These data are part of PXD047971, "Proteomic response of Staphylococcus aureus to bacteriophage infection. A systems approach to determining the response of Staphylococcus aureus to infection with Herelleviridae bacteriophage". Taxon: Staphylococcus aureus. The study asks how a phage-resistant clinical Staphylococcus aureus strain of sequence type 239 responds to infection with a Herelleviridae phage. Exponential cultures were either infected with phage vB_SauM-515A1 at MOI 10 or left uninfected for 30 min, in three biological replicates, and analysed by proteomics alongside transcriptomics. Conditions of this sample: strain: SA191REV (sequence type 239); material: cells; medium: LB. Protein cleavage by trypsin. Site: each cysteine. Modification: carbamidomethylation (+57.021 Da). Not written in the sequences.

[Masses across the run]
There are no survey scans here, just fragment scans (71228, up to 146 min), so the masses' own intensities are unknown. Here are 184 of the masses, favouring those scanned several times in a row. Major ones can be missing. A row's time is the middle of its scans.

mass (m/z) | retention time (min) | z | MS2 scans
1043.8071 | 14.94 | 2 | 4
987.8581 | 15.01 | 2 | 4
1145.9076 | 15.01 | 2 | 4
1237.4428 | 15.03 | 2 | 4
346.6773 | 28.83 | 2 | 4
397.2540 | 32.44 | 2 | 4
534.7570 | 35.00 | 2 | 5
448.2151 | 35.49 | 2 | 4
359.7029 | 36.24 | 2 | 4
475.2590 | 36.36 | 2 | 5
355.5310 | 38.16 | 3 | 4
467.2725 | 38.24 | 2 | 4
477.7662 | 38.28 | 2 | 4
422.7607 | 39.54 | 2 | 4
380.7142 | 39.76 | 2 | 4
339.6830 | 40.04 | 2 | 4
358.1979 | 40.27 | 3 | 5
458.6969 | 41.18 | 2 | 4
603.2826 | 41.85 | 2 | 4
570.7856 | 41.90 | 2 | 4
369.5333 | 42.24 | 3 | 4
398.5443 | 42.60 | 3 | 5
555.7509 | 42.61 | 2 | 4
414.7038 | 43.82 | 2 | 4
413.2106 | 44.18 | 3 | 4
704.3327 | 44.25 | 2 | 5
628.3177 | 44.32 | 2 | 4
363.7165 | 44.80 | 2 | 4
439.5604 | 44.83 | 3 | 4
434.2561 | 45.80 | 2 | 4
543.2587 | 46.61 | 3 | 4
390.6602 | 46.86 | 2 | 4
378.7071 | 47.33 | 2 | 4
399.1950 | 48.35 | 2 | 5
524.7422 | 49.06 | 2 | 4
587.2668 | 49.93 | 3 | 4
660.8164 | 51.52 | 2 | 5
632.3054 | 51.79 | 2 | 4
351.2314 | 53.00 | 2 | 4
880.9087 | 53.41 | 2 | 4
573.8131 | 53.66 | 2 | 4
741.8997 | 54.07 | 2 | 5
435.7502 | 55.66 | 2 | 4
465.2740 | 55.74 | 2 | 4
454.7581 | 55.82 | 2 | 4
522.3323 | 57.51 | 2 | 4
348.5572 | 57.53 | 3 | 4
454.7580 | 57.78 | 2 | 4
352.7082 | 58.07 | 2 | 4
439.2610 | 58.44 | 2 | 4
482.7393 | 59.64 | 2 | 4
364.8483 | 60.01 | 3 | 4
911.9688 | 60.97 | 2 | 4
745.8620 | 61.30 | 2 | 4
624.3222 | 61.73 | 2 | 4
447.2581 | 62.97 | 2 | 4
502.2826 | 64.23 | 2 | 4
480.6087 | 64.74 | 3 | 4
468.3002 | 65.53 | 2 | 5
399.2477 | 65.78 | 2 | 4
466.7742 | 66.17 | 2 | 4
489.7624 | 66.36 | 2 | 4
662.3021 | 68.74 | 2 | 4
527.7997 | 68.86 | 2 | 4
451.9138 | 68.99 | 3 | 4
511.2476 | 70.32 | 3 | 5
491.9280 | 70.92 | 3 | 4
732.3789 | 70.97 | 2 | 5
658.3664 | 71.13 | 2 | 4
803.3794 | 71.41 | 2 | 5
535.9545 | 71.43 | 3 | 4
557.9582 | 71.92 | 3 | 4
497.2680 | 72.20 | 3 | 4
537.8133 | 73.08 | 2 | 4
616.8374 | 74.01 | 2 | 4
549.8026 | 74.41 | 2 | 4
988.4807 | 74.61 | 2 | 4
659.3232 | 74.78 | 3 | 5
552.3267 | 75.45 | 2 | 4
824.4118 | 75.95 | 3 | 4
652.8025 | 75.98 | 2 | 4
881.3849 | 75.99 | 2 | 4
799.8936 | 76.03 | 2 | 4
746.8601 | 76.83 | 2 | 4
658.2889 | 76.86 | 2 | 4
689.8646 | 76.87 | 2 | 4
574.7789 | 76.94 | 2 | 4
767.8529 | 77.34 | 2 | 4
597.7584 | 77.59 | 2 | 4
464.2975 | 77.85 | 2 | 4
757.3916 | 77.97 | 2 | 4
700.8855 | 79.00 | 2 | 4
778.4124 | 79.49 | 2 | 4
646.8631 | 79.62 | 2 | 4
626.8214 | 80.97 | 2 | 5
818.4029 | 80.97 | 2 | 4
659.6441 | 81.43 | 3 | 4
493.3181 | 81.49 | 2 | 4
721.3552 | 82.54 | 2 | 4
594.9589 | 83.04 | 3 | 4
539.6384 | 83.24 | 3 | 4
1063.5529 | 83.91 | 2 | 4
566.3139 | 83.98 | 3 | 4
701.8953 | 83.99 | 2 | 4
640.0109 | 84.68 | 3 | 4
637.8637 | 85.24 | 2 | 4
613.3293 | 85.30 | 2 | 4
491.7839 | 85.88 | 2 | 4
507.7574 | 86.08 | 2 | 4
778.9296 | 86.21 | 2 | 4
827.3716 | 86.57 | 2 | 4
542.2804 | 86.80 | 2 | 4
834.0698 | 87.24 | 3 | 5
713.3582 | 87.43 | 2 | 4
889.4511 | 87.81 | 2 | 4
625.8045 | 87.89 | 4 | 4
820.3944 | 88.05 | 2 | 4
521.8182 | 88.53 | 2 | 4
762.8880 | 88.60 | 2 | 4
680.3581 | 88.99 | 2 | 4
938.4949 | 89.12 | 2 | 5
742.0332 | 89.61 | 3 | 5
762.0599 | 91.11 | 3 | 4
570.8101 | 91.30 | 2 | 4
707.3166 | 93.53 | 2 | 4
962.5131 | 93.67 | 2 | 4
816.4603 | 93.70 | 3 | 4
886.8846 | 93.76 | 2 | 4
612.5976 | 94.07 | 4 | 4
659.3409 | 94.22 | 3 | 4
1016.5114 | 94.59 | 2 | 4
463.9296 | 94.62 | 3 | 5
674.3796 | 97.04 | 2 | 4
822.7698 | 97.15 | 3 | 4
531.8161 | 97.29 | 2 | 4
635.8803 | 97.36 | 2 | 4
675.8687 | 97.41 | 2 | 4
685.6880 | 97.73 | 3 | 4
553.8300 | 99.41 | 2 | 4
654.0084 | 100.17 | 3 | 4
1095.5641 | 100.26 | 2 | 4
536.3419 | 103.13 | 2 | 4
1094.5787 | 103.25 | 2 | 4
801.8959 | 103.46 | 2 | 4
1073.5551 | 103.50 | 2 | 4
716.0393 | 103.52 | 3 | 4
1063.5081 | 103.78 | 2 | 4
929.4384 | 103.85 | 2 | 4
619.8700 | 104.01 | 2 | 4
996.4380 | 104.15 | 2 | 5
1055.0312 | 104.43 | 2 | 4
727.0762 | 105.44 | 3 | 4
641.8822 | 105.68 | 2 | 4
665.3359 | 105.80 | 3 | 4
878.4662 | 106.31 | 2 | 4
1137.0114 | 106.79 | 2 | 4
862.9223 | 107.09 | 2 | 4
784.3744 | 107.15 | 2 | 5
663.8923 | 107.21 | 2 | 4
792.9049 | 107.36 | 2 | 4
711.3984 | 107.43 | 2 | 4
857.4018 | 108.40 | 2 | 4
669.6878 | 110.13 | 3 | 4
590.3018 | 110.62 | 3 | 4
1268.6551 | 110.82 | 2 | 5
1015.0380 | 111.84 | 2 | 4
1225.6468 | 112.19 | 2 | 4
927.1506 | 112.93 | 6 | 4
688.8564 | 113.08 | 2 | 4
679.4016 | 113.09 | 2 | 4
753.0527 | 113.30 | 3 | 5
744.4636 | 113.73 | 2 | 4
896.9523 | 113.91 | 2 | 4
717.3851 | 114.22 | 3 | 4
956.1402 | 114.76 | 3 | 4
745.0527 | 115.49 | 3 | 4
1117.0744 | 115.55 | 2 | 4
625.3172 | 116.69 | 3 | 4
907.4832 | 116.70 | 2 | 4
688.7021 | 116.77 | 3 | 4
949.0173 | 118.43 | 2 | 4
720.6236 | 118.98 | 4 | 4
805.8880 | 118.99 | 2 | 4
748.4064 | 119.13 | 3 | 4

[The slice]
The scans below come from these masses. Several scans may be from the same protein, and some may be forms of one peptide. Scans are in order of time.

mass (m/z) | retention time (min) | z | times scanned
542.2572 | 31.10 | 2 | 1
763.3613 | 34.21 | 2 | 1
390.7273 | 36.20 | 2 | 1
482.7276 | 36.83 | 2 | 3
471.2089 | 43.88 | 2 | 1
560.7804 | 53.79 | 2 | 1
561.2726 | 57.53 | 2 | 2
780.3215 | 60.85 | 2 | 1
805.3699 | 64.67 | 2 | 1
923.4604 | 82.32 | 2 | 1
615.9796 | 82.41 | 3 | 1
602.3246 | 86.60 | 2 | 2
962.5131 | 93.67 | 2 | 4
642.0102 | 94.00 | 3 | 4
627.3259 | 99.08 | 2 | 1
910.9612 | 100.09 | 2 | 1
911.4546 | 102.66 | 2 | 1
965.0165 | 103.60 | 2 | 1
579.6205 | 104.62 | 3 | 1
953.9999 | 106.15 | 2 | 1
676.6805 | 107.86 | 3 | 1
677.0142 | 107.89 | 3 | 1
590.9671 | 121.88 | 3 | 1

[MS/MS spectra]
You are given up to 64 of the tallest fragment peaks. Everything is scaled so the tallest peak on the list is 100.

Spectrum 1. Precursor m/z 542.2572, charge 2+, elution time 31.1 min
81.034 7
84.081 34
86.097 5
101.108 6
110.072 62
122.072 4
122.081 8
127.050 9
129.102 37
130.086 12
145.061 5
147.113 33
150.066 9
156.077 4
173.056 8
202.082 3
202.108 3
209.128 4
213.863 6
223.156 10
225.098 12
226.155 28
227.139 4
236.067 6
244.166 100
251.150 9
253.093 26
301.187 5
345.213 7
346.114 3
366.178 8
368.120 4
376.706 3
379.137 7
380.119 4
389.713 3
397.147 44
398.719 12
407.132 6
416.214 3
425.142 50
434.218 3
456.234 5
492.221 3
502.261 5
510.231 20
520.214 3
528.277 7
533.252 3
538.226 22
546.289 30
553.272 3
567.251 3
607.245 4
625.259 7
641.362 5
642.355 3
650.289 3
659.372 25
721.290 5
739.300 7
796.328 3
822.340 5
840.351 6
Match: GDDHISNTPK - 99%
Protein: Glutamate--tRNA ligase (gltX, P67021)
Assignments:
147.11: y1+
244.17: y2+
345.21: y3+
546.29: y5+
659.37: y6+
398.72: y7++
456.23: y8++
173.06: b2+
425.14: b4+
538.23: b5+
625.26: b6+
739.30: b7+
840.35: b8+
129.10: y1-H2O+
130.09: y1-NH3+
226.16: y2-H2O+
227.14: y2-NH3+
528.28: y5-H2O+
641.36: y6-H2O+
389.71: y7-H2O++
407.13: b4-H2O+
520.21: b5-H2O+
607.25: b6-H2O+
721.29: b7-H2O+
822.34: b8-H2O+
145.06: a2+
397.15: a4+
510.23: a5+
533.25: prec-H2O++
202.08: int. SN
223.16: int. HI-CO
225.10: int. DH-CO
251.15: int. HI
253.09: int. DH
366.18: int. DHI
368.12: int. DDH
416.21: int. ISNT
84.08: imm K-NH3
86.10: imm L/I
101.11: imm K
110.07: imm H

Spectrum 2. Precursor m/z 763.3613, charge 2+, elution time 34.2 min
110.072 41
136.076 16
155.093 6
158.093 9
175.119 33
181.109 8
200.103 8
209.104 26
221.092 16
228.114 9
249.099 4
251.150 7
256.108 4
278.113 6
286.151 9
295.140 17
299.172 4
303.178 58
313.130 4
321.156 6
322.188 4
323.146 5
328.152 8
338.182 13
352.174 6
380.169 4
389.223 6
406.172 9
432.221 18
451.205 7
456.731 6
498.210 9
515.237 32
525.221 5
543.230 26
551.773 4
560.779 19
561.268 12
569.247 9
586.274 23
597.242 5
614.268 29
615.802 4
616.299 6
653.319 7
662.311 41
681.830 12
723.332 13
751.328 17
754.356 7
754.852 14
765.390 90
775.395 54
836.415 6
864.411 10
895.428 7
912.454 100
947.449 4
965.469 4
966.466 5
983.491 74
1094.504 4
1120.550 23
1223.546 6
Match: YGGQHAHLTEEQR - 99%
Protein: Glutamate--tRNA ligase (gltX, P67021)
Assignments:
175.12: y1+
303.18: y2+
432.22: y3+
561.27: y4+
662.31: y5+
775.40: y6+
912.45: y7+
456.73: y7++
983.49: y8+
1120.55: y9+
560.78: y9++
653.32: y11++
681.83: y12++
221.09: b2+
278.11: b3+
406.17: b4+
543.23: b5+
614.27: b6+
751.33: b7+
864.41: b8+
1094.50: b10+
1223.55: b11+
158.09: y1-NH3+
286.15: y2-NH3+
895.43: y7-NH3+
966.47: y8-NH3+
551.77: y9-H2O++
615.80: y10-H2O++
616.30: y10-NH3++
525.22: b5-H2O+
597.24: b6-NH3+
947.45: b9-H2O+
515.24: a5+
586.27: a6+
723.33: a7+
836.42: a8+
754.36: prec-H2O++
754.85: prec-NH3++
181.11: int. HA-CO
209.10: int. HA
251.15: int. HL
322.19: int. AHL
323.15: int. GQH
380.17: int. GGQH
110.07: imm H
136.08: imm Y

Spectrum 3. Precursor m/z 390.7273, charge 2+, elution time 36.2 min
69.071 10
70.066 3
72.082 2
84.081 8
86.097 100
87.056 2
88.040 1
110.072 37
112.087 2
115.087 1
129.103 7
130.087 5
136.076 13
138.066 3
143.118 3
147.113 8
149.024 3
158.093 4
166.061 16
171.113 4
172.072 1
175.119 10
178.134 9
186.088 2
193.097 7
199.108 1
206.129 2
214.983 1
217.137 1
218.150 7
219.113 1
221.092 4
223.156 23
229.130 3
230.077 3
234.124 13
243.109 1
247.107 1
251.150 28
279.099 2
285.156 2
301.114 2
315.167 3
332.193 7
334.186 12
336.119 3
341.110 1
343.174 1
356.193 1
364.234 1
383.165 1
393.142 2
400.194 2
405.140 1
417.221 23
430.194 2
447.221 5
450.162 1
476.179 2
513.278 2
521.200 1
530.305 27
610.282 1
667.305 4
Match: LHIGNAR - 45%; alternatively IHIGNAR - 45%
Leucine and isoleucine cannot be told apart here.
Protein: Glutamate--tRNA ligase (gltX, P67021) (or a close relative)
Assignments, taking the likeliest candidate:
175.12: y1+
417.22: y4+
530.31: y5+
334.19: y6++
251.15: b2+
364.23: b3+
158.09: y1-NH3+
229.13: y2-NH3+
343.17: y3-NH3+
400.19: y4-NH3+
513.28: y5-NH3+
223.16: a2+
143.12: int. IG-CO
171.11: int. IG
172.07: int. GN
186.09: int. NA
243.11: int. GNA
285.16: int. IGN
356.19: int. IGNA
86.10: imm L/I
87.06: imm N
110.07: imm H
112.09: imm R-NH3

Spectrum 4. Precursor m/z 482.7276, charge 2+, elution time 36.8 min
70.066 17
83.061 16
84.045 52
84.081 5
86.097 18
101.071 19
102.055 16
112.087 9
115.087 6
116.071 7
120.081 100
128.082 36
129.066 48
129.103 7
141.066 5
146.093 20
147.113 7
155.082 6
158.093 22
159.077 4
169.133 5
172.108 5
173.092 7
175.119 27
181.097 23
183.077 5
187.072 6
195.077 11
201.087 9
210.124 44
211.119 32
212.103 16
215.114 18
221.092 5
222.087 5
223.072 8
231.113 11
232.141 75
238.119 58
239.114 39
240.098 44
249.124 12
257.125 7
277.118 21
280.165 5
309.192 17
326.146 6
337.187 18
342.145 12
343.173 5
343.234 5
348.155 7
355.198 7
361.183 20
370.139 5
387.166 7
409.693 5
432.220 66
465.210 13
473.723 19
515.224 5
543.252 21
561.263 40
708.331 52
Match: QQFEAEGR - 99%
Protein: Glutamate--tRNA ligase (gltX, P67021)
Assignments:
175.12: y1+
232.14: y2+
361.18: y3+
432.22: y4+
561.26: y5+
708.33: y6+
257.13: b2+
158.09: y1-NH3+
215.11: y2-NH3+
343.17: y3-H2O+
543.25: y5-H2O+
409.69: y7-H2O++
239.11: b2-H2O+
240.10: b2-NH3+
387.17: b3-NH3+
515.22: b4-H2O+
101.07: a1+
473.72: prec-H2O++
159.08: int. EG-CO
173.09: int. EA-CO
183.08: int. EA-H2O
187.07: int. EG
201.09: int. EA
249.12: int. FE-CO
277.12: int. FE
348.16: int. FEA
84.05: imm E-H2O
102.06: imm E
112.09: imm R-NH3
120.08: imm F

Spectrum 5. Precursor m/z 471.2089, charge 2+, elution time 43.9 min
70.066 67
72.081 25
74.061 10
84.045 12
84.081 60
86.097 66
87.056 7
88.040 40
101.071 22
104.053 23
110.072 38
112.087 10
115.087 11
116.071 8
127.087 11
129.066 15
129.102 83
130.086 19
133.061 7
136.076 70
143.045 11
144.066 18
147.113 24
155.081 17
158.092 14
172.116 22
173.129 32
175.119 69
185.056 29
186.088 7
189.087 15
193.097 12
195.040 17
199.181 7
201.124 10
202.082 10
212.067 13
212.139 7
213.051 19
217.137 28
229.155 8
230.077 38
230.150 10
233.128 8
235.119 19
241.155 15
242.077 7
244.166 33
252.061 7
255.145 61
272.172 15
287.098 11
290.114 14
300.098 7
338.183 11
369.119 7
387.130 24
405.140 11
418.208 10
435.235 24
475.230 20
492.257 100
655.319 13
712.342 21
Match: DNGYGPYR - 99%
Protein: Glutamate--tRNA ligase (gltX, P67021)
Assignments:
175.12: y1+
338.18: y2+
435.24: y3+
492.26: y4+
655.32: y5+
712.34: y6+
230.08: b2+
287.10: b3+
158.09: y1-NH3+
418.21: y3-NH3+
475.23: y4-NH3+
212.07: b2-H2O+
213.05: b2-NH3+
88.04: a1+
202.08: a2+
70.07: imm P
87.06: imm N
112.09: imm R-NH3
136.08: imm Y

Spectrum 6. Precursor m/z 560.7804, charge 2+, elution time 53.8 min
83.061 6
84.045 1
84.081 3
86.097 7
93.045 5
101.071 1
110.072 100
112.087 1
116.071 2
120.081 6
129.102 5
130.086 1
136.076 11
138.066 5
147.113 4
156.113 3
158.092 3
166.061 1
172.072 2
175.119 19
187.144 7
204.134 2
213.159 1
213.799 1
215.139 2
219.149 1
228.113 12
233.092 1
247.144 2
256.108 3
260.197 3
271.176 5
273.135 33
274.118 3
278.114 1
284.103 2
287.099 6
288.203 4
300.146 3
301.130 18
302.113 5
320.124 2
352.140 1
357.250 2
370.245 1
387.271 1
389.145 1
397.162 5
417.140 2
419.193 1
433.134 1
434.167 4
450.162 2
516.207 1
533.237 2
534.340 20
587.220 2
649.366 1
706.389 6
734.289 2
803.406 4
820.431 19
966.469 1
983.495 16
Match: HYNGDFVIR - 99%
Protein: Glutamate--tRNA ligase (gltX, P67021)
Assignments:
175.12: y1+
288.20: y2+
387.27: y3+
534.34: y4+
649.37: y5+
706.39: y6+
820.43: y7+
983.50: y8+
301.13: b2+
587.22: b5+
734.29: b6+
158.09: y1-NH3+
271.18: y2-NH3+
370.25: y3-NH3+
803.41: y7-NH3+
966.47: y8-NH3+
397.16: b3-H2O+
273.14: a2+
172.07: int. NG
213.16: int. VI
219.15: int. FV-CO
247.14: int. FV
278.11: int. YN
287.10: int. NGD
320.12: int. GDF
419.19: int. GDFV
434.17: int. NGDF
450.16: int. YNGD
86.10: imm L/I
110.07: imm H
112.09: imm R-NH3
120.08: imm F
136.08: imm Y

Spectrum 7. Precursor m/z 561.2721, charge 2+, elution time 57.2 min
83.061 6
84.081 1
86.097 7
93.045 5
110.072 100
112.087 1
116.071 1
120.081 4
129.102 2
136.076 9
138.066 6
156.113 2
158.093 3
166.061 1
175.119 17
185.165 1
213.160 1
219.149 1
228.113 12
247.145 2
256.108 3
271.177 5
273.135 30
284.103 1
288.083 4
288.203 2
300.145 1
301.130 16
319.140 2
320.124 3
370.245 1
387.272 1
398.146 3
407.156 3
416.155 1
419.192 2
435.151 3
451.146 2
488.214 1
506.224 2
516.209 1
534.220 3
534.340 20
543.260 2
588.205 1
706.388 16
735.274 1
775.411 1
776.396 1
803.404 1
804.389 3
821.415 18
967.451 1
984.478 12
Relative to scan 6, the neutral mass is about 0.98 Da heavier. Shared peaks include scan 6's b2+, y1+, y2+, y3+, y4+ and y6+. Shifted by that mass: scan 6's b5+ to 588.21, b6+ to 735.27, y7+ to 821.42, y8+ to 984.48.
Match: HYN[Deamidated]GDFVIR - 99%
Protein: Glutamate--tRNA ligase (gltX, P67021)
Assignments:
175.12: y1+
288.20: y2+
387.27: y3+
534.34: y4+
706.39: y6+
821.42: y7+
984.48: y8+
301.13: b2+
416.16: b3+
588.21: b5+
735.27: b6+
158.09: y1-NH3+
271.18: y2-NH3+
370.25: y3-NH3+
803.40: y7-H2O+
804.39: y7-NH3+
967.45: y8-NH3+
398.15: b3-H2O+
273.14: a2+
185.17: int. VI-CO
213.16: int. VI
219.15: int. FV-CO
247.15: int. FV
288.08: int. N[Deamidated]GD
320.12: int. GDF
419.19: int. GDFV
435.15: int. N[Deamidated]GDF
451.15: int. YN[Deamidated]GD
86.10: imm L/I
110.07: imm H
112.09: imm R-NH3
120.08: imm F
136.08: imm Y

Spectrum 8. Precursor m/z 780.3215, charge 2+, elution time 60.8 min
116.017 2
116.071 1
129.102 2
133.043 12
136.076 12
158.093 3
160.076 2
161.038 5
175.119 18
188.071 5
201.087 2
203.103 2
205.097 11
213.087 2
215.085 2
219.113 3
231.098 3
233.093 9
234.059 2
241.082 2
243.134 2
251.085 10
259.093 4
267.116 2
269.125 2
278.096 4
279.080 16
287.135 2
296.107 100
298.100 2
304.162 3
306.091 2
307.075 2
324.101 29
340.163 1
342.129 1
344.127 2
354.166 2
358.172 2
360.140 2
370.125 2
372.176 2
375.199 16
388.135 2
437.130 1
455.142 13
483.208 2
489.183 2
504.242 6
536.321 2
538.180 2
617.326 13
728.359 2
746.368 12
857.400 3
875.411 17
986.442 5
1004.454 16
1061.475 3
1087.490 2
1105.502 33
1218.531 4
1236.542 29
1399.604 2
Match: CYMTEEELEAER - 99%
Protein: Glutamate--tRNA ligase (gltX, P67021)
Assignments:
175.12: y1+
304.16: y2+
375.20: y3+
504.24: y4+
617.33: y5+
746.37: y6+
875.41: y7+
1004.45: y8+
1105.50: y9+
1236.54: y10+
1399.60: y11+
324.10: b2+
455.14: b3+
158.09: y1-NH3+
287.14: y2-NH3+
358.17: y3-NH3+
728.36: y6-H2O+
857.40: y7-H2O+
986.44: y8-H2O+
1087.49: y9-H2O+
1218.53: y10-H2O+
306.09: b2-H2O+
437.13: b3-H2O+
538.18: b4-H2O+
133.04: a1+
296.11: a2+
201.09: int. EA
203.10: int. TE-CO
213.09: int. TE-H2O
231.10: int. TE
241.08: int. EE-H2O
243.13: int. EL
259.09: int. EE
342.13: int. TEE-H2O
354.17: int. EEL-H2O
360.14: int. TEE
370.13: int. EEE-H2O
372.18: int. EEL
388.14: int. EEE
489.18: int. TEEE
136.08: imm Y

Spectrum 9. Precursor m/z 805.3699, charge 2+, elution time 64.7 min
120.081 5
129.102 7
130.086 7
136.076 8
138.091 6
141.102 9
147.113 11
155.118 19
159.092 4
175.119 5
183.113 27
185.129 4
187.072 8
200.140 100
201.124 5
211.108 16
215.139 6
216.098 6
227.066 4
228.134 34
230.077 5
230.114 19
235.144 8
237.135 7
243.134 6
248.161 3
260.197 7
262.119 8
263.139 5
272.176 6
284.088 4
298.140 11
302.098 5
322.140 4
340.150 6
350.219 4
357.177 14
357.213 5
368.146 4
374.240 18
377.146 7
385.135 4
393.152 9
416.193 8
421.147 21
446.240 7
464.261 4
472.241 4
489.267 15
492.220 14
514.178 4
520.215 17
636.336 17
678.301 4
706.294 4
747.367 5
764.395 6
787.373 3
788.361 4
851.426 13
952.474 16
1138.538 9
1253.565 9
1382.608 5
Match: NLEDGETSQFDNLK - 99%
Protein: Glutamate--tRNA ligase (gltX, P67021)
Assignments:
147.11: y1+
260.20: y2+
374.24: y3+
489.27: y4+
636.34: y5+
764.40: y6+
851.43: y7+
952.47: y8+
1138.54: y10+
1253.57: y11+
1382.61: y12+
228.13: b2+
357.18: b3+
129.10: y1-H2O+
130.09: y1-NH3+
357.21: y3-NH3+
472.24: y4-NH3+
747.37: y6-NH3+
211.11: b2-NH3+
340.15: b3-NH3+
200.14: a2+
187.07: int. GE
215.14: int. LE-CO
216.10: int. SQ
230.08: int. DN
243.13: int. LE
284.09: int. EDG-H2O
302.10: int. EDG
377.15: int. FDN
120.08: imm F

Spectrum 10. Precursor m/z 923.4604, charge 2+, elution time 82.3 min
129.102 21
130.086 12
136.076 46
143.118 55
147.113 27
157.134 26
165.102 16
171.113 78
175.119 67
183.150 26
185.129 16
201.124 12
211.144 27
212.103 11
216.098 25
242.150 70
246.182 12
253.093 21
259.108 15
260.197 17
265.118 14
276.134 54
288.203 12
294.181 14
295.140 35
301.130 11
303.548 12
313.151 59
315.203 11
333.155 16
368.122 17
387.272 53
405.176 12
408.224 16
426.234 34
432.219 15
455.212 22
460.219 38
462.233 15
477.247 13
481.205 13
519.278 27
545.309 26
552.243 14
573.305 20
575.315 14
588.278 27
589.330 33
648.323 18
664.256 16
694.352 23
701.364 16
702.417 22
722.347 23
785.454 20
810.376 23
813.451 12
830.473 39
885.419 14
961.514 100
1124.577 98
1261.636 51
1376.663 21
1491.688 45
Match: AVAIDDHYMQISDVIR - 99%
Protein: Glutamate--tRNA ligase (gltX, P67021)
Assignments:
175.12: y1+
288.20: y2+
387.27: y3+
589.33: y5+
702.42: y6+
830.47: y7+
961.51: y8+
1124.58: y9+
1261.64: y10+
1376.66: y11+
1491.69: y12+
171.11: b2+
242.15: b3+
722.35: b7+
885.42: b8+
813.45: y7-NH3+
143.12: a2+
694.35: a7+
157.13: int. AI-CO
185.13: int. AI
201.12: int. IS
253.09: int. DH
301.13: int. HY
368.12: int. DDH
460.22: int. MQIS
481.21: int. IDDH
136.08: imm Y

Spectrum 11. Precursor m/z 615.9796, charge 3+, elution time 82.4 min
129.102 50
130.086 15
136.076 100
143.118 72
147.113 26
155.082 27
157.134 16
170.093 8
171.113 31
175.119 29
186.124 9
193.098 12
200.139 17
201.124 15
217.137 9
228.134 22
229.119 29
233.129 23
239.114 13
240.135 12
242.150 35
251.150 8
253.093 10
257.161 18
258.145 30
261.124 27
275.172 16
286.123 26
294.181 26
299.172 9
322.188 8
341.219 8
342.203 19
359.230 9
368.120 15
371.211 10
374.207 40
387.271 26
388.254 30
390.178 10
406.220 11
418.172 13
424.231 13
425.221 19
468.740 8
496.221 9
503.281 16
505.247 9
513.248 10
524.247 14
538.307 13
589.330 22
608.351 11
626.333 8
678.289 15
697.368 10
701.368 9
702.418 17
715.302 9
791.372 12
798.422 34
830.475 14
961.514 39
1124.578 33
Same neutral mass as scan 10, in a different charge state and at about the same time. Recurring here: that scan's b3+, y1+, y3+, y5+, y6+, y7+, y8+ and y9+.
Match: AVAIDDHYMQISDVIR - 99%
Protein: Glutamate--tRNA ligase (gltX, P67021)
Assignments:
175.12: y1+
387.27: y3+
589.33: y5+
702.42: y6+
830.48: y7+
961.51: y8+
1124.58: y9+
171.11: b2+
242.15: b3+
143.12: a2+
368.12: int. DDH
136.08: imm Y

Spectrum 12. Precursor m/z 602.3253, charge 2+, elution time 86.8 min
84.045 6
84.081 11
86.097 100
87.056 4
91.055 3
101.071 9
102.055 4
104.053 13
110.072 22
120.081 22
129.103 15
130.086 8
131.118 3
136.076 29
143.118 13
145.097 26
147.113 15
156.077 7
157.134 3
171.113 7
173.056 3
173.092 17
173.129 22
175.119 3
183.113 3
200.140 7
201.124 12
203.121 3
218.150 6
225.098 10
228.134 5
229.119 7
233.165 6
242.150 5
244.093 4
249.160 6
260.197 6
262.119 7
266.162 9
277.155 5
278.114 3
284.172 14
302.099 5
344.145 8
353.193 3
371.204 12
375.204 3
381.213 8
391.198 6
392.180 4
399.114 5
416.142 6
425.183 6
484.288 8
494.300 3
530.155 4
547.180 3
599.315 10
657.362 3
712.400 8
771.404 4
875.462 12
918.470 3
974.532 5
Match: TALFNYLYAK - 99%
Protein: Glutamate--tRNA ligase (gltX, P67021)
Assignments:
147.11: y1+
218.15: y2+
381.21: y3+
494.30: y4+
657.36: y5+
771.40: y6+
918.47: y7+
173.09: b2+
129.10: y1-H2O+
130.09: y1-NH3+
200.14: y2-H2O+
201.12: y2-NH3+
145.10: a2+
249.16: int. YL-CO
262.12: int. FN
277.16: int. YL
278.11: int. NY
375.20: int. LFN
391.20: int. NYL
425.18: int. FNY
84.08: imm K-NH3
86.10: imm L/I
87.06: imm N
120.08: imm F
136.08: imm Y

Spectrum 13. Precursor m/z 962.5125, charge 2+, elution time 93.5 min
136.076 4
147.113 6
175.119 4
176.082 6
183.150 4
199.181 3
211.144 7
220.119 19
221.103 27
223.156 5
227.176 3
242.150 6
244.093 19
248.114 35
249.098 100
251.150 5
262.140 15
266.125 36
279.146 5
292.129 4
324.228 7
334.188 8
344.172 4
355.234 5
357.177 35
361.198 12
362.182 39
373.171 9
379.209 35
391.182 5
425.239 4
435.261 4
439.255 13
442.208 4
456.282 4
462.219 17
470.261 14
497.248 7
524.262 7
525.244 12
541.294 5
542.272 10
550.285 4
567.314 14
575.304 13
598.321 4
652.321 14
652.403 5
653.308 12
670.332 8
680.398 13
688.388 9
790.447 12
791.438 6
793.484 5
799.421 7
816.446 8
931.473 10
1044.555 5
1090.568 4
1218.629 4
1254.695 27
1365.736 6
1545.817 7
Match: QHIYQPLIDQLLAEDK - 99%
Protein: Glutamate--tRNA ligase (gltX, P67021)
Assignments:
147.11: y1+
262.14: y2+
391.18: y3+
462.22: y4+
575.30: y5+
688.39: y6+
816.45: y7+
931.47: y8+
1044.56: y9+
1254.70: y11+
1545.82: y13+
266.13: b2+
379.21: b3+
542.27: b4+
670.33: b5+
373.17: y3-H2O+
799.42: y7-NH3+
1365.74: y12-NH3+
248.11: b2-H2O+
249.10: b2-NH3+
361.20: b3-H2O+
362.18: b3-NH3+
524.26: b4-H2O+
525.24: b4-NH3+
652.32: b5-H2O+
653.31: b5-NH3+
1090.57: b9-H2O+
1218.63: b10-H2O+
183.15: int. PL-CO
199.18: int. LI-CO
211.14: int. PL
223.16: int. HI-CO
227.18: int. LI
242.15: int. QL
244.09: int. DQ
251.15: int. HI
292.13: int. YQ
324.23: int. PLI
355.23: int. QLL
357.18: int. IDQ
439.26: int. PLID
470.26: int. LIDQ
567.31: int. PLIDQ
680.40: int. PLIDQL
136.08: imm Y

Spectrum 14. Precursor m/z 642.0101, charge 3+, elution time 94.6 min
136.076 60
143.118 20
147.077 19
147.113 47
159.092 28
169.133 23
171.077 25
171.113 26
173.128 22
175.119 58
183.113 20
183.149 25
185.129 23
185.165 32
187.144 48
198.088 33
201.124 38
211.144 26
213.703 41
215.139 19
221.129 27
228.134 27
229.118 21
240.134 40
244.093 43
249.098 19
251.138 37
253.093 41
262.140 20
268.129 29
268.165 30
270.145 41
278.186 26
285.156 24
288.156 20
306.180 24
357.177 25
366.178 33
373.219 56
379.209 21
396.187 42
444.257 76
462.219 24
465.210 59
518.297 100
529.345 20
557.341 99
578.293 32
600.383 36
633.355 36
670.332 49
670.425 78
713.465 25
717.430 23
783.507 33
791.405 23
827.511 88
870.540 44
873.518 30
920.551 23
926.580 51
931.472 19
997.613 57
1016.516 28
The same neutral mass as scan 13, in a different charge state. Shared peaks include that scan's b3+, b5+, y1+, y2+, y4+ and y8+.
Match: QHIYQPLIDQLLAEDK - 90%
Protein: Glutamate--tRNA ligase (gltX, P67021)
Assignments:
147.11: y1+
262.14: y2+
462.22: y4+
288.16: y5++
931.47: y8+
379.21: b3+
670.33: b5+
249.10: b2-NH3+
136.08: imm Y
Probably mixed in: STVAVNLAVALAR (2+, m/z 642.88): y1+ 175.12, y5+ 529.35, y6+ 600.38, y7+ 713.47, y8+ 827.51, y9+ 926.58, y10+ 997.61

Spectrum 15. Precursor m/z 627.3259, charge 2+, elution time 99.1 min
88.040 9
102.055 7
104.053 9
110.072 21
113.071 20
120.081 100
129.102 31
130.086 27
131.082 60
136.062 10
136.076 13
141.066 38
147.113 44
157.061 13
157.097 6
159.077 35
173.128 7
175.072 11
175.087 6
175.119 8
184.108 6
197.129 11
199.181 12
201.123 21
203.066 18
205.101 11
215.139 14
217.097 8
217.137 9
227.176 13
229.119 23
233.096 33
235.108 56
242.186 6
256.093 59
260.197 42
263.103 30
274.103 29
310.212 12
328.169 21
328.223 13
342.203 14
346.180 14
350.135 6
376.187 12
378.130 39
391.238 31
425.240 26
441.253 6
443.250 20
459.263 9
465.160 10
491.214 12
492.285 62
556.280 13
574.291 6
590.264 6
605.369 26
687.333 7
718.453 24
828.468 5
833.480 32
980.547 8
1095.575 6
Match: ASDFDLITMIK - 99%
Protein: DNA polymerase III PolC-type (polC, P63981)
Assignments:
147.11: y1+
260.20: y2+
391.24: y3+
492.29: y4+
605.37: y5+
718.45: y6+
833.48: y7+
980.55: y8+
1095.58: y9+
159.08: b2+
274.10: b3+
129.10: y1-H2O+
130.09: y1-NH3+
242.19: y2-H2O+
141.07: b2-H2O+
256.09: b3-H2O+
131.08: a2+
175.07: int. SD-CO
197.13: int. IT-H2O
199.18: int. LI-CO
201.12: int. DL-CO
203.07: int. SD
205.10: int. TM-CO
215.14: int. IT
227.18: int. LI
229.12: int. DL
233.10: int. TM
235.11: int. DF-CO
263.10: int. DF
310.21: int. LIT-H2O
328.17: int. ITM-H2O
328.22: int. LIT
342.20: int. DLI
346.18: int. ITM
350.14: int. SDF
376.19: int. FDL
378.13: int. DFD
443.25: int. DLIT
459.26: int. LITM
465.16: int. SDFD
491.21: int. DFDL
88.04: imm D
104.05: imm M
120.08: imm F

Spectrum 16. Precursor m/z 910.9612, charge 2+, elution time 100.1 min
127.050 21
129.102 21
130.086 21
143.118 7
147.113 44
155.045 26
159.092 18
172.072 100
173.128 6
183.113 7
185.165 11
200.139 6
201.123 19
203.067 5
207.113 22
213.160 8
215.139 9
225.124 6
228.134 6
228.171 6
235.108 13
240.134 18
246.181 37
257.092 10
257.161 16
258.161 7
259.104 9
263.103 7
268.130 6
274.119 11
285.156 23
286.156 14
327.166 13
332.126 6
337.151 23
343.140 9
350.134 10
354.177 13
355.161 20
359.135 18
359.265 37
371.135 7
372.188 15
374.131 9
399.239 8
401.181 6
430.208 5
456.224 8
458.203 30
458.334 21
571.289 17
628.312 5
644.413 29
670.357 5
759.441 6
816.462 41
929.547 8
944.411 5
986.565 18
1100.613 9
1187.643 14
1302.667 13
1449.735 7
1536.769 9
Match: GNISFDSNGIGDWVIVK - 99%
Protein: Glutamate--tRNA ligase (gltX, P67021)
Assignments:
147.11: y1+
246.18: y2+
359.27: y3+
458.33: y4+
644.41: y5+
759.44: y6+
816.46: y7+
929.55: y8+
986.57: y9+
1100.61: y10+
1187.64: y11+
1302.67: y12+
1449.74: y13+
1536.77: y14+
172.07: b2+
285.16: b3+
372.19: b4+
129.10: y1-H2O+
130.09: y1-NH3+
228.17: y2-H2O+
155.05: b2-NH3+
268.13: b3-NH3+
354.18: b4-H2O+
355.16: b4-NH3+
257.16: a3+
173.13: int. IS-CO
183.11: int. IS-H2O
185.17: int. VI-CO
200.14: int. NI-CO
201.12: int. IS
203.07: int. DS
207.11: int. SF-CO
213.16: int. VI
228.13: int. NI
235.11: int. SF
258.16: int. WV-CO
259.10: int. SNG
263.10: int. FD
286.16: int. WV
332.13: int. SFD-H2O
350.13: int. SFD
359.14: int. GDW
374.13: int. DSNG
399.24: int. WVI
401.18: int. DWV
458.20: int. GDWV
159.09: imm W

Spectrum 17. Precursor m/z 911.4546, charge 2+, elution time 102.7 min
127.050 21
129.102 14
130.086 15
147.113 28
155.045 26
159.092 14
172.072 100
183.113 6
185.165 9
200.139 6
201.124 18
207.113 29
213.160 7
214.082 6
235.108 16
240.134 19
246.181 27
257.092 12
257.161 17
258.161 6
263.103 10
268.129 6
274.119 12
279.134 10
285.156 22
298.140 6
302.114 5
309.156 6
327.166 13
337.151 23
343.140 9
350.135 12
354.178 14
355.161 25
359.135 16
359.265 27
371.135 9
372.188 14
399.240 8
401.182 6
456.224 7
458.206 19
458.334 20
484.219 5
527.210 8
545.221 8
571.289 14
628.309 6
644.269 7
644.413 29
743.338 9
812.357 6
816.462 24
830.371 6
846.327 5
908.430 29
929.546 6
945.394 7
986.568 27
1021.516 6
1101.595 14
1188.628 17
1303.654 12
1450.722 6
Compared with scan 16, this peptide measures about 0.99 Da heavier. The peaks in common include that scan's y1+, y2+, y3+, y4+, y5+, y7+, y8+ and y9+. Shifted by that mass: scan 16's y10+ to 1101.60, y11+ to 1188.63, y12+ to 1303.65, y13+ to 1450.72.
Match: GNISFDSN[Deamidated]GIGDWVIVK - 99%
Protein: Glutamate--tRNA ligase (gltX, P67021)
Assignments:
147.11: y1+
246.18: y2+
359.27: y3+
458.33: y4+
644.41: y5+
816.46: y7+
929.55: y8+
986.57: y9+
1101.60: y10+
1188.63: y11+
1303.65: y12+
1450.72: y13+
172.07: b2+
285.16: b3+
372.19: b4+
129.10: y1-H2O+
130.09: y1-NH3+
155.05: b2-NH3+
268.13: b3-NH3+
354.18: b4-H2O+
355.16: b4-NH3+
257.16: a3+
183.11: int. IS-H2O
185.17: int. VI-CO
201.12: int. IS
207.11: int. SF-CO
213.16: int. VI
235.11: int. SF
263.10: int. FD
274.12: int. DW-CO
302.11: int. DW
350.14: int. SFD
359.14: int. GDW
399.24: int. WVI
401.18: int. DWV
458.21: int. GDWV
159.09: imm W

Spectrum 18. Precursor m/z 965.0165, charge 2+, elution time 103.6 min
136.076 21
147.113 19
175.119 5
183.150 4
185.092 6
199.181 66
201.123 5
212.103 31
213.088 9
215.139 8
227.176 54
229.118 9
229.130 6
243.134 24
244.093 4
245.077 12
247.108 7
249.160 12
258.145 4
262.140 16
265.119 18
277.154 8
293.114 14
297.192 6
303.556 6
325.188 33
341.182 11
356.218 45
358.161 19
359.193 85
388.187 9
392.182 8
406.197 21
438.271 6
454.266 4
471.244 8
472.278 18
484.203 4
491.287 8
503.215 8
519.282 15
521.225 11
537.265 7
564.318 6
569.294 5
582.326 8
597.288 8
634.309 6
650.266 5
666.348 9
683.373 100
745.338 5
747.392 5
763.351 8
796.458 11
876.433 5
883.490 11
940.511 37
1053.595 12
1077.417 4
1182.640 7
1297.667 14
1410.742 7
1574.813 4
Match: IIEYLDELGSLPNLPDK - 99%
Protein: DNA polymerase III PolC-type (polC, P63981)
Assignments:
147.11: y1+
262.14: y2+
359.19: y3+
472.28: y4+
683.37: y6+
796.46: y7+
883.49: y8+
940.51: y9+
1053.60: y10+
1182.64: y11+
1297.67: y12+
1410.74: y13+
227.18: b2+
356.22: b3+
519.28: b4+
747.39: b6+
876.43: b7+
341.18: y3-H2O+
454.27: y4-H2O+
569.29: y5-NH3+
666.35: y6-NH3+
199.18: a2+
491.29: a4+
185.09: int. PD-CO
201.12: int. SL
212.10: int. PN
213.09: int. PD
215.14: int. IE-CO
229.12: int. LD
243.13: int. IE
245.08: int. DE
249.16: int. YL-CO
258.15: int. LGS
265.12: int. EY-CO
277.15: int. YL
293.11: int. EY
325.19: int. LPN
358.16: int. LDE
388.19: int. IEY-H2O
392.18: int. YLD
406.20: int. IEY
438.27: int. LPNL
471.24: int. LDEL
521.23: int. EYLD
537.27: int. PNLPD
136.08: imm Y

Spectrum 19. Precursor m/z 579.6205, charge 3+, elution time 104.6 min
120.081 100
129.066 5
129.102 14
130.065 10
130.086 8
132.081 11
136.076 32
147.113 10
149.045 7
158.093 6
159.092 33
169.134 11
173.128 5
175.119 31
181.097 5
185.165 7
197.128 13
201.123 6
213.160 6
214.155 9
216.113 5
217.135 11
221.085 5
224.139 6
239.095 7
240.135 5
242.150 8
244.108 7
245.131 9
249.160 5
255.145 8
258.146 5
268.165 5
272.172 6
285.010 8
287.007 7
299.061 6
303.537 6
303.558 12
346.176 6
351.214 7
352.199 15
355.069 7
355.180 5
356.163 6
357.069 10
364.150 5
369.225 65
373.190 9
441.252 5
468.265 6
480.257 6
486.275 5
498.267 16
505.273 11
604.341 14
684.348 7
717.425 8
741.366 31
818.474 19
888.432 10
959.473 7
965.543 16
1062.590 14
Match: QIMIYEAFGWEPPR - 99%
Protein: Glutamate--tRNA ligase (gltX, P67021)
Assignments:
175.12: y1+
272.17: y2+
369.23: y3+
498.27: y4+
684.35: y5+
741.37: y6+
888.43: y7+
959.47: y8+
242.15: b2+
373.19: b3+
486.28: b4+
158.09: y1-NH3+
255.15: y2-NH3+
351.21: y3-H2O+
352.20: y3-NH3+
480.26: y4-H2O+
224.14: b2-H2O+
355.18: b3-H2O+
356.16: b3-NH3+
468.27: b4-H2O+
214.16: a2+
216.11: int. GW-CO
217.14: int. IM-CO
244.11: int. GW
245.13: int. IM
364.15: int. YEA
120.08: imm F
136.08: imm Y
159.09: imm W

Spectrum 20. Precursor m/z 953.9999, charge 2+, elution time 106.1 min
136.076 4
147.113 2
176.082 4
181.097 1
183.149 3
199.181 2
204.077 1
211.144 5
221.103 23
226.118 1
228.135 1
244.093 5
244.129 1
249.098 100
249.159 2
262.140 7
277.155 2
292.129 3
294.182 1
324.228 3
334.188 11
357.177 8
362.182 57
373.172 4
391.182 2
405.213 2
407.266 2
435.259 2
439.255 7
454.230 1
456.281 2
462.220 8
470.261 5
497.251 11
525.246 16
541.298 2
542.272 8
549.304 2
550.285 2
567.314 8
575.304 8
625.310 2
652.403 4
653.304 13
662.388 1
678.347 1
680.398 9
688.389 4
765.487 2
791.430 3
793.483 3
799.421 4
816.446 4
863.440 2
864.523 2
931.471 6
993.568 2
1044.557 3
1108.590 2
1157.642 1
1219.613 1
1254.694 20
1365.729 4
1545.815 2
Against scan 14, this peptide measures about 17.02 Da lighter. The peaks in common include that scan's y1+, y2+, y4+ and y8+. Shifted by that mass: that scan's b3+ to 362.18, b5+ to 653.30.
Match: [Gln->pyro-Glu]-QHIYQPLIDQLLAEDK - 99%
Protein: Glutamate--tRNA ligase (gltX, P67021)
Assignments:
147.11: y1+
262.14: y2+
391.18: y3+
462.22: y4+
575.30: y5+
688.39: y6+
816.45: y7+
931.47: y8+
1044.56: y9+
1157.64: y10+
1254.69: y11+
1545.82: y13+
249.10: b2+
362.18: b3+
525.25: b4+
653.30: b5+
863.44: b7+
1219.61: b10+
244.13: y2-H2O+
373.17: y3-H2O+
799.42: y7-NH3+
1365.73: y12-NH3+
221.10: a2+
334.19: a3+
497.25: a4+
625.31: a5+
183.15: int. PL-CO
211.14: int. PL
226.12: int. QP
244.09: int. DQ
249.16: int. IY-CO
277.16: int. IY
292.13: int. YQ
324.23: int. PLI
357.18: int. IDQ
405.21: int. IYQ
439.26: int. PLID
470.26: int. LIDQ
542.27: int. HIYQ
567.31: int. PLIDQ
680.40: int. PLIDQL
136.08: imm Y

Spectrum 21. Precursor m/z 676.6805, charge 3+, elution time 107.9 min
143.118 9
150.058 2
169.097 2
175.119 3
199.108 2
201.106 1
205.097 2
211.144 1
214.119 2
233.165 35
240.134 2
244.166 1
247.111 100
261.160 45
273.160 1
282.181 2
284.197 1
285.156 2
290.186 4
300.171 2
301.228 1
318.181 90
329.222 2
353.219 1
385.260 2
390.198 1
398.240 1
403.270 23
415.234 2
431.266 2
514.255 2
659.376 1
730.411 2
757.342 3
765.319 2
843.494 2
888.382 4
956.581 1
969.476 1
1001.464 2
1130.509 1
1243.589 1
Match: EKDVLTVLEIMNEMAHR - 90%
Protein: DNA polymerase III PolC-type (polC, P63981)
Assignments:
175.12: y1+
514.26: y4+
757.34: y6+
888.38: y7+
1001.46: y8+
1130.51: y9+
1243.59: y10+
240.13: b2-H2O+
Probably mixed in: AAAALILAGLVADGK (2+, m/z 677.41): b3+ 214.12, b4+ 285.16, y4+ 390.20, b5+ 398.24, y7+ 659.38, y8+ 730.41, y9+ 843.49, y10+ 956.58

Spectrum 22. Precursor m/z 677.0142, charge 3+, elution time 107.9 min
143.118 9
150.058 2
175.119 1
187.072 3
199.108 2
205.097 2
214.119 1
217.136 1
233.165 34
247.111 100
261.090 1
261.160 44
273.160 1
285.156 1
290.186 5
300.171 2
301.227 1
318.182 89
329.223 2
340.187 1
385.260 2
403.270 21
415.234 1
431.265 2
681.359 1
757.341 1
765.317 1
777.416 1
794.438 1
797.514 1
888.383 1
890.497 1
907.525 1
Match: EKDVLTVLEIMNEMAHR as its M+1 isotope - 60%
Protein: DNA polymerase III PolC-type (polC, P63981), if the peptide is right
Assignments:
175.12: y1+
757.34: y6+
888.38: y7+

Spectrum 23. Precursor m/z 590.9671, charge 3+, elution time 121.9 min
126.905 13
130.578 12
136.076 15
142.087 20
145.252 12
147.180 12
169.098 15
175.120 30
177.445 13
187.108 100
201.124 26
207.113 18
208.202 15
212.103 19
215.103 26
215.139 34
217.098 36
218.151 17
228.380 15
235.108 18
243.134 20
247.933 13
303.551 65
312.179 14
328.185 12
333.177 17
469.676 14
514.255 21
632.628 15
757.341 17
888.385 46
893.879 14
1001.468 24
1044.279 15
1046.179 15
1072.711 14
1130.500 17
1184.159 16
Relative to scan 21, this peptide measures about 257.14 Da lighter. Recurring here: that scan's y1+, y4+, y6+, y7+, y8+ and y9+.
Match: DVLTVLEIMNEMAHR - 99%
Protein: DNA polymerase III PolC-type (polC, P63981)
Assignments:
175.12: y1+
312.18: y2+
514.26: y4+
757.34: y6+
888.39: y7+
1001.47: y8+
1130.50: y9+
215.10: b2+
328.19: b3+
187.11: a2+

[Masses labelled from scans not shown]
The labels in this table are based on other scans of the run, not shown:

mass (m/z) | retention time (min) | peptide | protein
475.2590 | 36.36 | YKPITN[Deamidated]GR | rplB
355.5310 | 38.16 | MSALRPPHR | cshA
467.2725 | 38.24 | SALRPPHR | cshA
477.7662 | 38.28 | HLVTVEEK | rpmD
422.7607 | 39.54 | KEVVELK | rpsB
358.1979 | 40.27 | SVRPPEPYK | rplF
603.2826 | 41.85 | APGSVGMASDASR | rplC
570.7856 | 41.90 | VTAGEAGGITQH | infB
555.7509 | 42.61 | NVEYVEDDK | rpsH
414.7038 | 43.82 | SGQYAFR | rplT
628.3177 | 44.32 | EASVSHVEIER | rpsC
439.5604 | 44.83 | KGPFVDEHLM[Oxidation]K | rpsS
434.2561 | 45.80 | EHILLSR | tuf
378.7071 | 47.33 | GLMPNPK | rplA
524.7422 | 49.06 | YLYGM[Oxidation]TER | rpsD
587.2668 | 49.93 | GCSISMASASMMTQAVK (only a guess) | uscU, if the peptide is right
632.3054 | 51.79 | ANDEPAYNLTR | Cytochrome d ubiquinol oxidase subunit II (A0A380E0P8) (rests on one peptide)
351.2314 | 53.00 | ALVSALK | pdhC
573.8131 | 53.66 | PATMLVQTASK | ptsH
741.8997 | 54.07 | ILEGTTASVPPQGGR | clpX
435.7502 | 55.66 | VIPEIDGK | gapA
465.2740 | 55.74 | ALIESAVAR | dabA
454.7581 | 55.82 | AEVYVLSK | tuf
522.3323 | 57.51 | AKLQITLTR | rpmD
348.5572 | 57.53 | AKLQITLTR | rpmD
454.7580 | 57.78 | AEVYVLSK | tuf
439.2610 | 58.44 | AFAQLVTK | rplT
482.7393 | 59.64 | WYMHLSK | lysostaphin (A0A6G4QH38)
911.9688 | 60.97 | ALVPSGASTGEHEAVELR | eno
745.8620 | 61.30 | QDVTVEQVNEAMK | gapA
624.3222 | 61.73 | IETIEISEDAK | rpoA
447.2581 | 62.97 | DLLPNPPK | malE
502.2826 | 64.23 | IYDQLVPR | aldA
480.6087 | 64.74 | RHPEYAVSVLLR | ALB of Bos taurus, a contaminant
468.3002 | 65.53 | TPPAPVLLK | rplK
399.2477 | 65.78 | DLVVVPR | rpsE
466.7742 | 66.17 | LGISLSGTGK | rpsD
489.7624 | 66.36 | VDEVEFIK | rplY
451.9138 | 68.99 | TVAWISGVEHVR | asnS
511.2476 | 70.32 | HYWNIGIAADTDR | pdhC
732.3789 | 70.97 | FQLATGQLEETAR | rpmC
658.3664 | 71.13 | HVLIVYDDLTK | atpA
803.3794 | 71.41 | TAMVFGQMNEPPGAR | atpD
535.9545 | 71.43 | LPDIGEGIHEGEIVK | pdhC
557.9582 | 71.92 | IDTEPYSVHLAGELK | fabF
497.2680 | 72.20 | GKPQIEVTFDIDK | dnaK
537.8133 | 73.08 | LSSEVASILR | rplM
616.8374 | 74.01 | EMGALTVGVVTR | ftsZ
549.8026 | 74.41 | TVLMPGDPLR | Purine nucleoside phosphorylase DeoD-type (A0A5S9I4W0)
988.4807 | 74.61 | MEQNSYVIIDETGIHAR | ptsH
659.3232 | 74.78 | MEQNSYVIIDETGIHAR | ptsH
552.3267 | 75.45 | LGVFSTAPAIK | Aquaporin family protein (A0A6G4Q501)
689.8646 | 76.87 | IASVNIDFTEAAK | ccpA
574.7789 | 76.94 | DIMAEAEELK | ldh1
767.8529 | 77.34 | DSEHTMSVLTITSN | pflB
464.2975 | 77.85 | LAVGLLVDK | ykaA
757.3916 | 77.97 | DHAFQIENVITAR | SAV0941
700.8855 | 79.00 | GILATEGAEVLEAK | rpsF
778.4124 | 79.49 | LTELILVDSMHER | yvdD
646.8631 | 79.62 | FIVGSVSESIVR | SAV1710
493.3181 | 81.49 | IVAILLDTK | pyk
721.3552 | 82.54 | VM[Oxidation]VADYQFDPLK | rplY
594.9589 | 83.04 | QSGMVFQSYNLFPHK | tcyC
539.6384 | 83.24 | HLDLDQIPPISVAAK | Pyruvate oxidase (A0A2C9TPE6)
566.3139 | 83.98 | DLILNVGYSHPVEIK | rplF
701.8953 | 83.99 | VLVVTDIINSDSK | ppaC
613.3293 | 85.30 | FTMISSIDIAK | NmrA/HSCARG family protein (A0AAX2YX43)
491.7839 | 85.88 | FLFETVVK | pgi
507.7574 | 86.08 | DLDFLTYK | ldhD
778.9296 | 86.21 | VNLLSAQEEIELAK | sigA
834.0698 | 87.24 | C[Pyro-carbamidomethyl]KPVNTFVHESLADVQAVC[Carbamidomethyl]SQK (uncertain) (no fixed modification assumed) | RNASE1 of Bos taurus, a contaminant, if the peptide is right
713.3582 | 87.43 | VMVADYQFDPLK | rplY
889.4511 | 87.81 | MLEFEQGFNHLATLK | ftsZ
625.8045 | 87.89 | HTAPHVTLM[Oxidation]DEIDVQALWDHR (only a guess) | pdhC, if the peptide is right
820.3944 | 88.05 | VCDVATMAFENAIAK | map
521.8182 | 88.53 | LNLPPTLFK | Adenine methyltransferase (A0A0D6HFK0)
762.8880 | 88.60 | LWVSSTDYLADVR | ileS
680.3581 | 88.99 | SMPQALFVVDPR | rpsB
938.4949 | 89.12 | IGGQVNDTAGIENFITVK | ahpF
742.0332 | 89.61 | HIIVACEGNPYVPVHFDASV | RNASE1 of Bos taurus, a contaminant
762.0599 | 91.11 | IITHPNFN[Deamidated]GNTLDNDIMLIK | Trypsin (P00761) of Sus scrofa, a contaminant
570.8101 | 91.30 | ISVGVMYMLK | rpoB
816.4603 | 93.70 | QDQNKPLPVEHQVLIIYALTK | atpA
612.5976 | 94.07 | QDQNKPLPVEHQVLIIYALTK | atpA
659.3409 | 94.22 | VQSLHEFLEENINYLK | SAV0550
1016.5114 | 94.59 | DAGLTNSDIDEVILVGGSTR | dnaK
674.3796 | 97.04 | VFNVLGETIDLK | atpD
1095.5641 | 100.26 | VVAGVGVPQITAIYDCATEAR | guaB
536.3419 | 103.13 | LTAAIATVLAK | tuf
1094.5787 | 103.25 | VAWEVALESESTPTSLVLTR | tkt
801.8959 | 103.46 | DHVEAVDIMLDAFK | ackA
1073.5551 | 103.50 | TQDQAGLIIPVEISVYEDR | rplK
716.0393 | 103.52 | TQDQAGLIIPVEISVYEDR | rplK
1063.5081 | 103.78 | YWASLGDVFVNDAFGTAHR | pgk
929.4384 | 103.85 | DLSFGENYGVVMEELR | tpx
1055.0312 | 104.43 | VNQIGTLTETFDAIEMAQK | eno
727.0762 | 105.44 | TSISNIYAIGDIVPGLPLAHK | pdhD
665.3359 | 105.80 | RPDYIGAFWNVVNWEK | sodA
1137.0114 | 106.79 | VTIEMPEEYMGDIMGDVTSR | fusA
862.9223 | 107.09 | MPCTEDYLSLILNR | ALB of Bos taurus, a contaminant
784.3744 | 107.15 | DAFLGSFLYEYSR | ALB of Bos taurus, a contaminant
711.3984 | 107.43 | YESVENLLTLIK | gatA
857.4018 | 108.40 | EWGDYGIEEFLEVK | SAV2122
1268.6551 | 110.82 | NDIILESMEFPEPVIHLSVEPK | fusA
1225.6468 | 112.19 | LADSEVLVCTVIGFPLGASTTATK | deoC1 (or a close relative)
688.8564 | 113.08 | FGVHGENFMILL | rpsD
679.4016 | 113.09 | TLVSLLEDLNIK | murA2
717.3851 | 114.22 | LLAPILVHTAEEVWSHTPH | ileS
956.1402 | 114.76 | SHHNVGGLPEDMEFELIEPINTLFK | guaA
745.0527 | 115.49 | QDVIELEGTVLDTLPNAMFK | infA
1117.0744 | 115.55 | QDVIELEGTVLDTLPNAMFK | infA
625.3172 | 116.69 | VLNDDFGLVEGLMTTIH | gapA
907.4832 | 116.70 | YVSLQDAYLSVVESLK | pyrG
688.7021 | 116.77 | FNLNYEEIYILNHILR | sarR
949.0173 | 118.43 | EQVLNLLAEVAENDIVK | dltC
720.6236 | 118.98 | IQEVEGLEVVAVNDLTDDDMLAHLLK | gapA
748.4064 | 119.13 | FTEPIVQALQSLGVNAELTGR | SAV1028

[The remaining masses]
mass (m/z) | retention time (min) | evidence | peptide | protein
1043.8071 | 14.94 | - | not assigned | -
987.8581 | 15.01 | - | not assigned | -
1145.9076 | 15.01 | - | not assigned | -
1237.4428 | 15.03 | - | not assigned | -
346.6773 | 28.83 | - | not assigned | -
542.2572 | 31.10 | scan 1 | GDDHISNTPK | gltX
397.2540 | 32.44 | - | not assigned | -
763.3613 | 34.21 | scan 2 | YGGQHAHLTEEQR | gltX
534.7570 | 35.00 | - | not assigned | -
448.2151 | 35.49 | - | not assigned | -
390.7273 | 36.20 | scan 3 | LHIGNAR (I or L uncertain) | gltX (or a close relative)
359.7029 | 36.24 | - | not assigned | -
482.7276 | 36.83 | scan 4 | QQFEAEGR | gltX
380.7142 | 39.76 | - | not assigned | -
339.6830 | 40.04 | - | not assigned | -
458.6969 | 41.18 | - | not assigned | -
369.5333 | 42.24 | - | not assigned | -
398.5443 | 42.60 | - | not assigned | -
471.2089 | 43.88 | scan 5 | DNGYGPYR | gltX
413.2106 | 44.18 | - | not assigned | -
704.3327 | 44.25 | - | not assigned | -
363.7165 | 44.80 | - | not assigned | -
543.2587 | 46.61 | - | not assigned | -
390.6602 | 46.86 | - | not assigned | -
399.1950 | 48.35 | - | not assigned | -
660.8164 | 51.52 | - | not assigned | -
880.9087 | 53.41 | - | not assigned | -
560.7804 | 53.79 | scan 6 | HYNGDFVIR | gltX
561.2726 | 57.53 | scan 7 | HYN[Deamidated]GDFVIR | gltX
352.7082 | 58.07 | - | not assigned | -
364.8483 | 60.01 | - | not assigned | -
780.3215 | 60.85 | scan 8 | CYMTEEELEAER | gltX
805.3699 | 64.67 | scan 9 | NLEDGETSQFDNLK | gltX
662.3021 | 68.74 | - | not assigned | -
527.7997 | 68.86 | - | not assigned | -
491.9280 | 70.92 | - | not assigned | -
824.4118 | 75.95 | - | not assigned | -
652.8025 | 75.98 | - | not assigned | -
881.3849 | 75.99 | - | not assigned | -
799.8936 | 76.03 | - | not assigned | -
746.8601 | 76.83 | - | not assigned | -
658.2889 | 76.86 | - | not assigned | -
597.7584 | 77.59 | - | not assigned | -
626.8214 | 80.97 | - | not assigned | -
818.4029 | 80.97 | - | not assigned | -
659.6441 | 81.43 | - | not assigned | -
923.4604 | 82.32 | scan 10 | AVAIDDHYMQISDVIR | gltX
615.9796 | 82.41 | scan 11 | AVAIDDHYMQISDVIR | gltX
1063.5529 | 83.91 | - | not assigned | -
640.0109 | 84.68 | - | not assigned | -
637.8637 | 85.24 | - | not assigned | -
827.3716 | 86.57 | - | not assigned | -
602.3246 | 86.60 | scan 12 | TALFNYLYAK | gltX
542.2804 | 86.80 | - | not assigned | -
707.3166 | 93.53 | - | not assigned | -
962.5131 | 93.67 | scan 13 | QHIYQPLIDQLLAEDK | gltX
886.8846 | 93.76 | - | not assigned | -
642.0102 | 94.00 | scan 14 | QHIYQPLIDQLLAEDK | gltX
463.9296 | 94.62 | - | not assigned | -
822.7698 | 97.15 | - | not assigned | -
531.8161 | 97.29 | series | probably an ethoxylated polymer, in a series with steps of C2H4O | -
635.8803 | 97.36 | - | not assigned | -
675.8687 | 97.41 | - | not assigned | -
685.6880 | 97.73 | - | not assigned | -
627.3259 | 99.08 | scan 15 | ASDFDLITMIK | polC
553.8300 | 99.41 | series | probably an ethoxylated polymer, in a series with steps of C2H4O | -
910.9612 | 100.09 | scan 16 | GNISFDSNGIGDWVIVK | gltX
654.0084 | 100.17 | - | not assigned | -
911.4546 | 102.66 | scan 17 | GNISFDSN[Deamidated]GIGDWVIVK | gltX
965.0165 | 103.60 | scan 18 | IIEYLDELGSLPNLPDK | polC
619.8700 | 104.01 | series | probably an ethoxylated polymer, in a series with steps of C2H4O | -
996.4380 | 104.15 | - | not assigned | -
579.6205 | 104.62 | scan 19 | QIMIYEAFGWEPPR | gltX
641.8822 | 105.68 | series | probably an ethoxylated polymer, in a series with steps of C2H4O | -
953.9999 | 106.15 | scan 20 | [Gln->pyro-Glu]-QHIYQPLIDQLLAEDK | gltX
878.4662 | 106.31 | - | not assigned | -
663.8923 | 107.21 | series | probably an ethoxylated polymer, in a series with steps of C2H4O | -
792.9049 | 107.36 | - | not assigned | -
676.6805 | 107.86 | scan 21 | EKDVLTVLEIMNEMAHR | polC
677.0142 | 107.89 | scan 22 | EKDVLTVLEIMNEMAHR as its M+1 isotope (uncertain) | polC, if the peptide is right
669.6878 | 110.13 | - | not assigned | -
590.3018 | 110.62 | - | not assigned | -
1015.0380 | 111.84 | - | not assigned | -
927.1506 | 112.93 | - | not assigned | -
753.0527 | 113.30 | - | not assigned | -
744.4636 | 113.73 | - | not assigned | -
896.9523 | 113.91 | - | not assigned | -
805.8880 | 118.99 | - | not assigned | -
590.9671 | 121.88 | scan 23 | DVLTVLEIMNEMAHR | polC

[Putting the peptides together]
- Scans 1, 2, 3, 4, 5, 6, 7, 8, 9, 10, 11, 12, 13, 14, 16, 17, 19 and 20: 13 peptides of Glutamate--tRNA ligase (gltX, P67021). These scans cover residues 17-42, 51-64, 77-84, 89-104, 108-119, 131-151, 173-189 and 199-238 of its 484 residues. 1 of the peptides could also come from a close relative.
- Scans 15, 18, 21 and 23: 4 peptides of DNA polymerase III PolC-type (polC, P63981). These scans cover residues 1298-1308, 1331-1347 and 1414-1430 of its 1438 residues. Scan 22 may belong here too.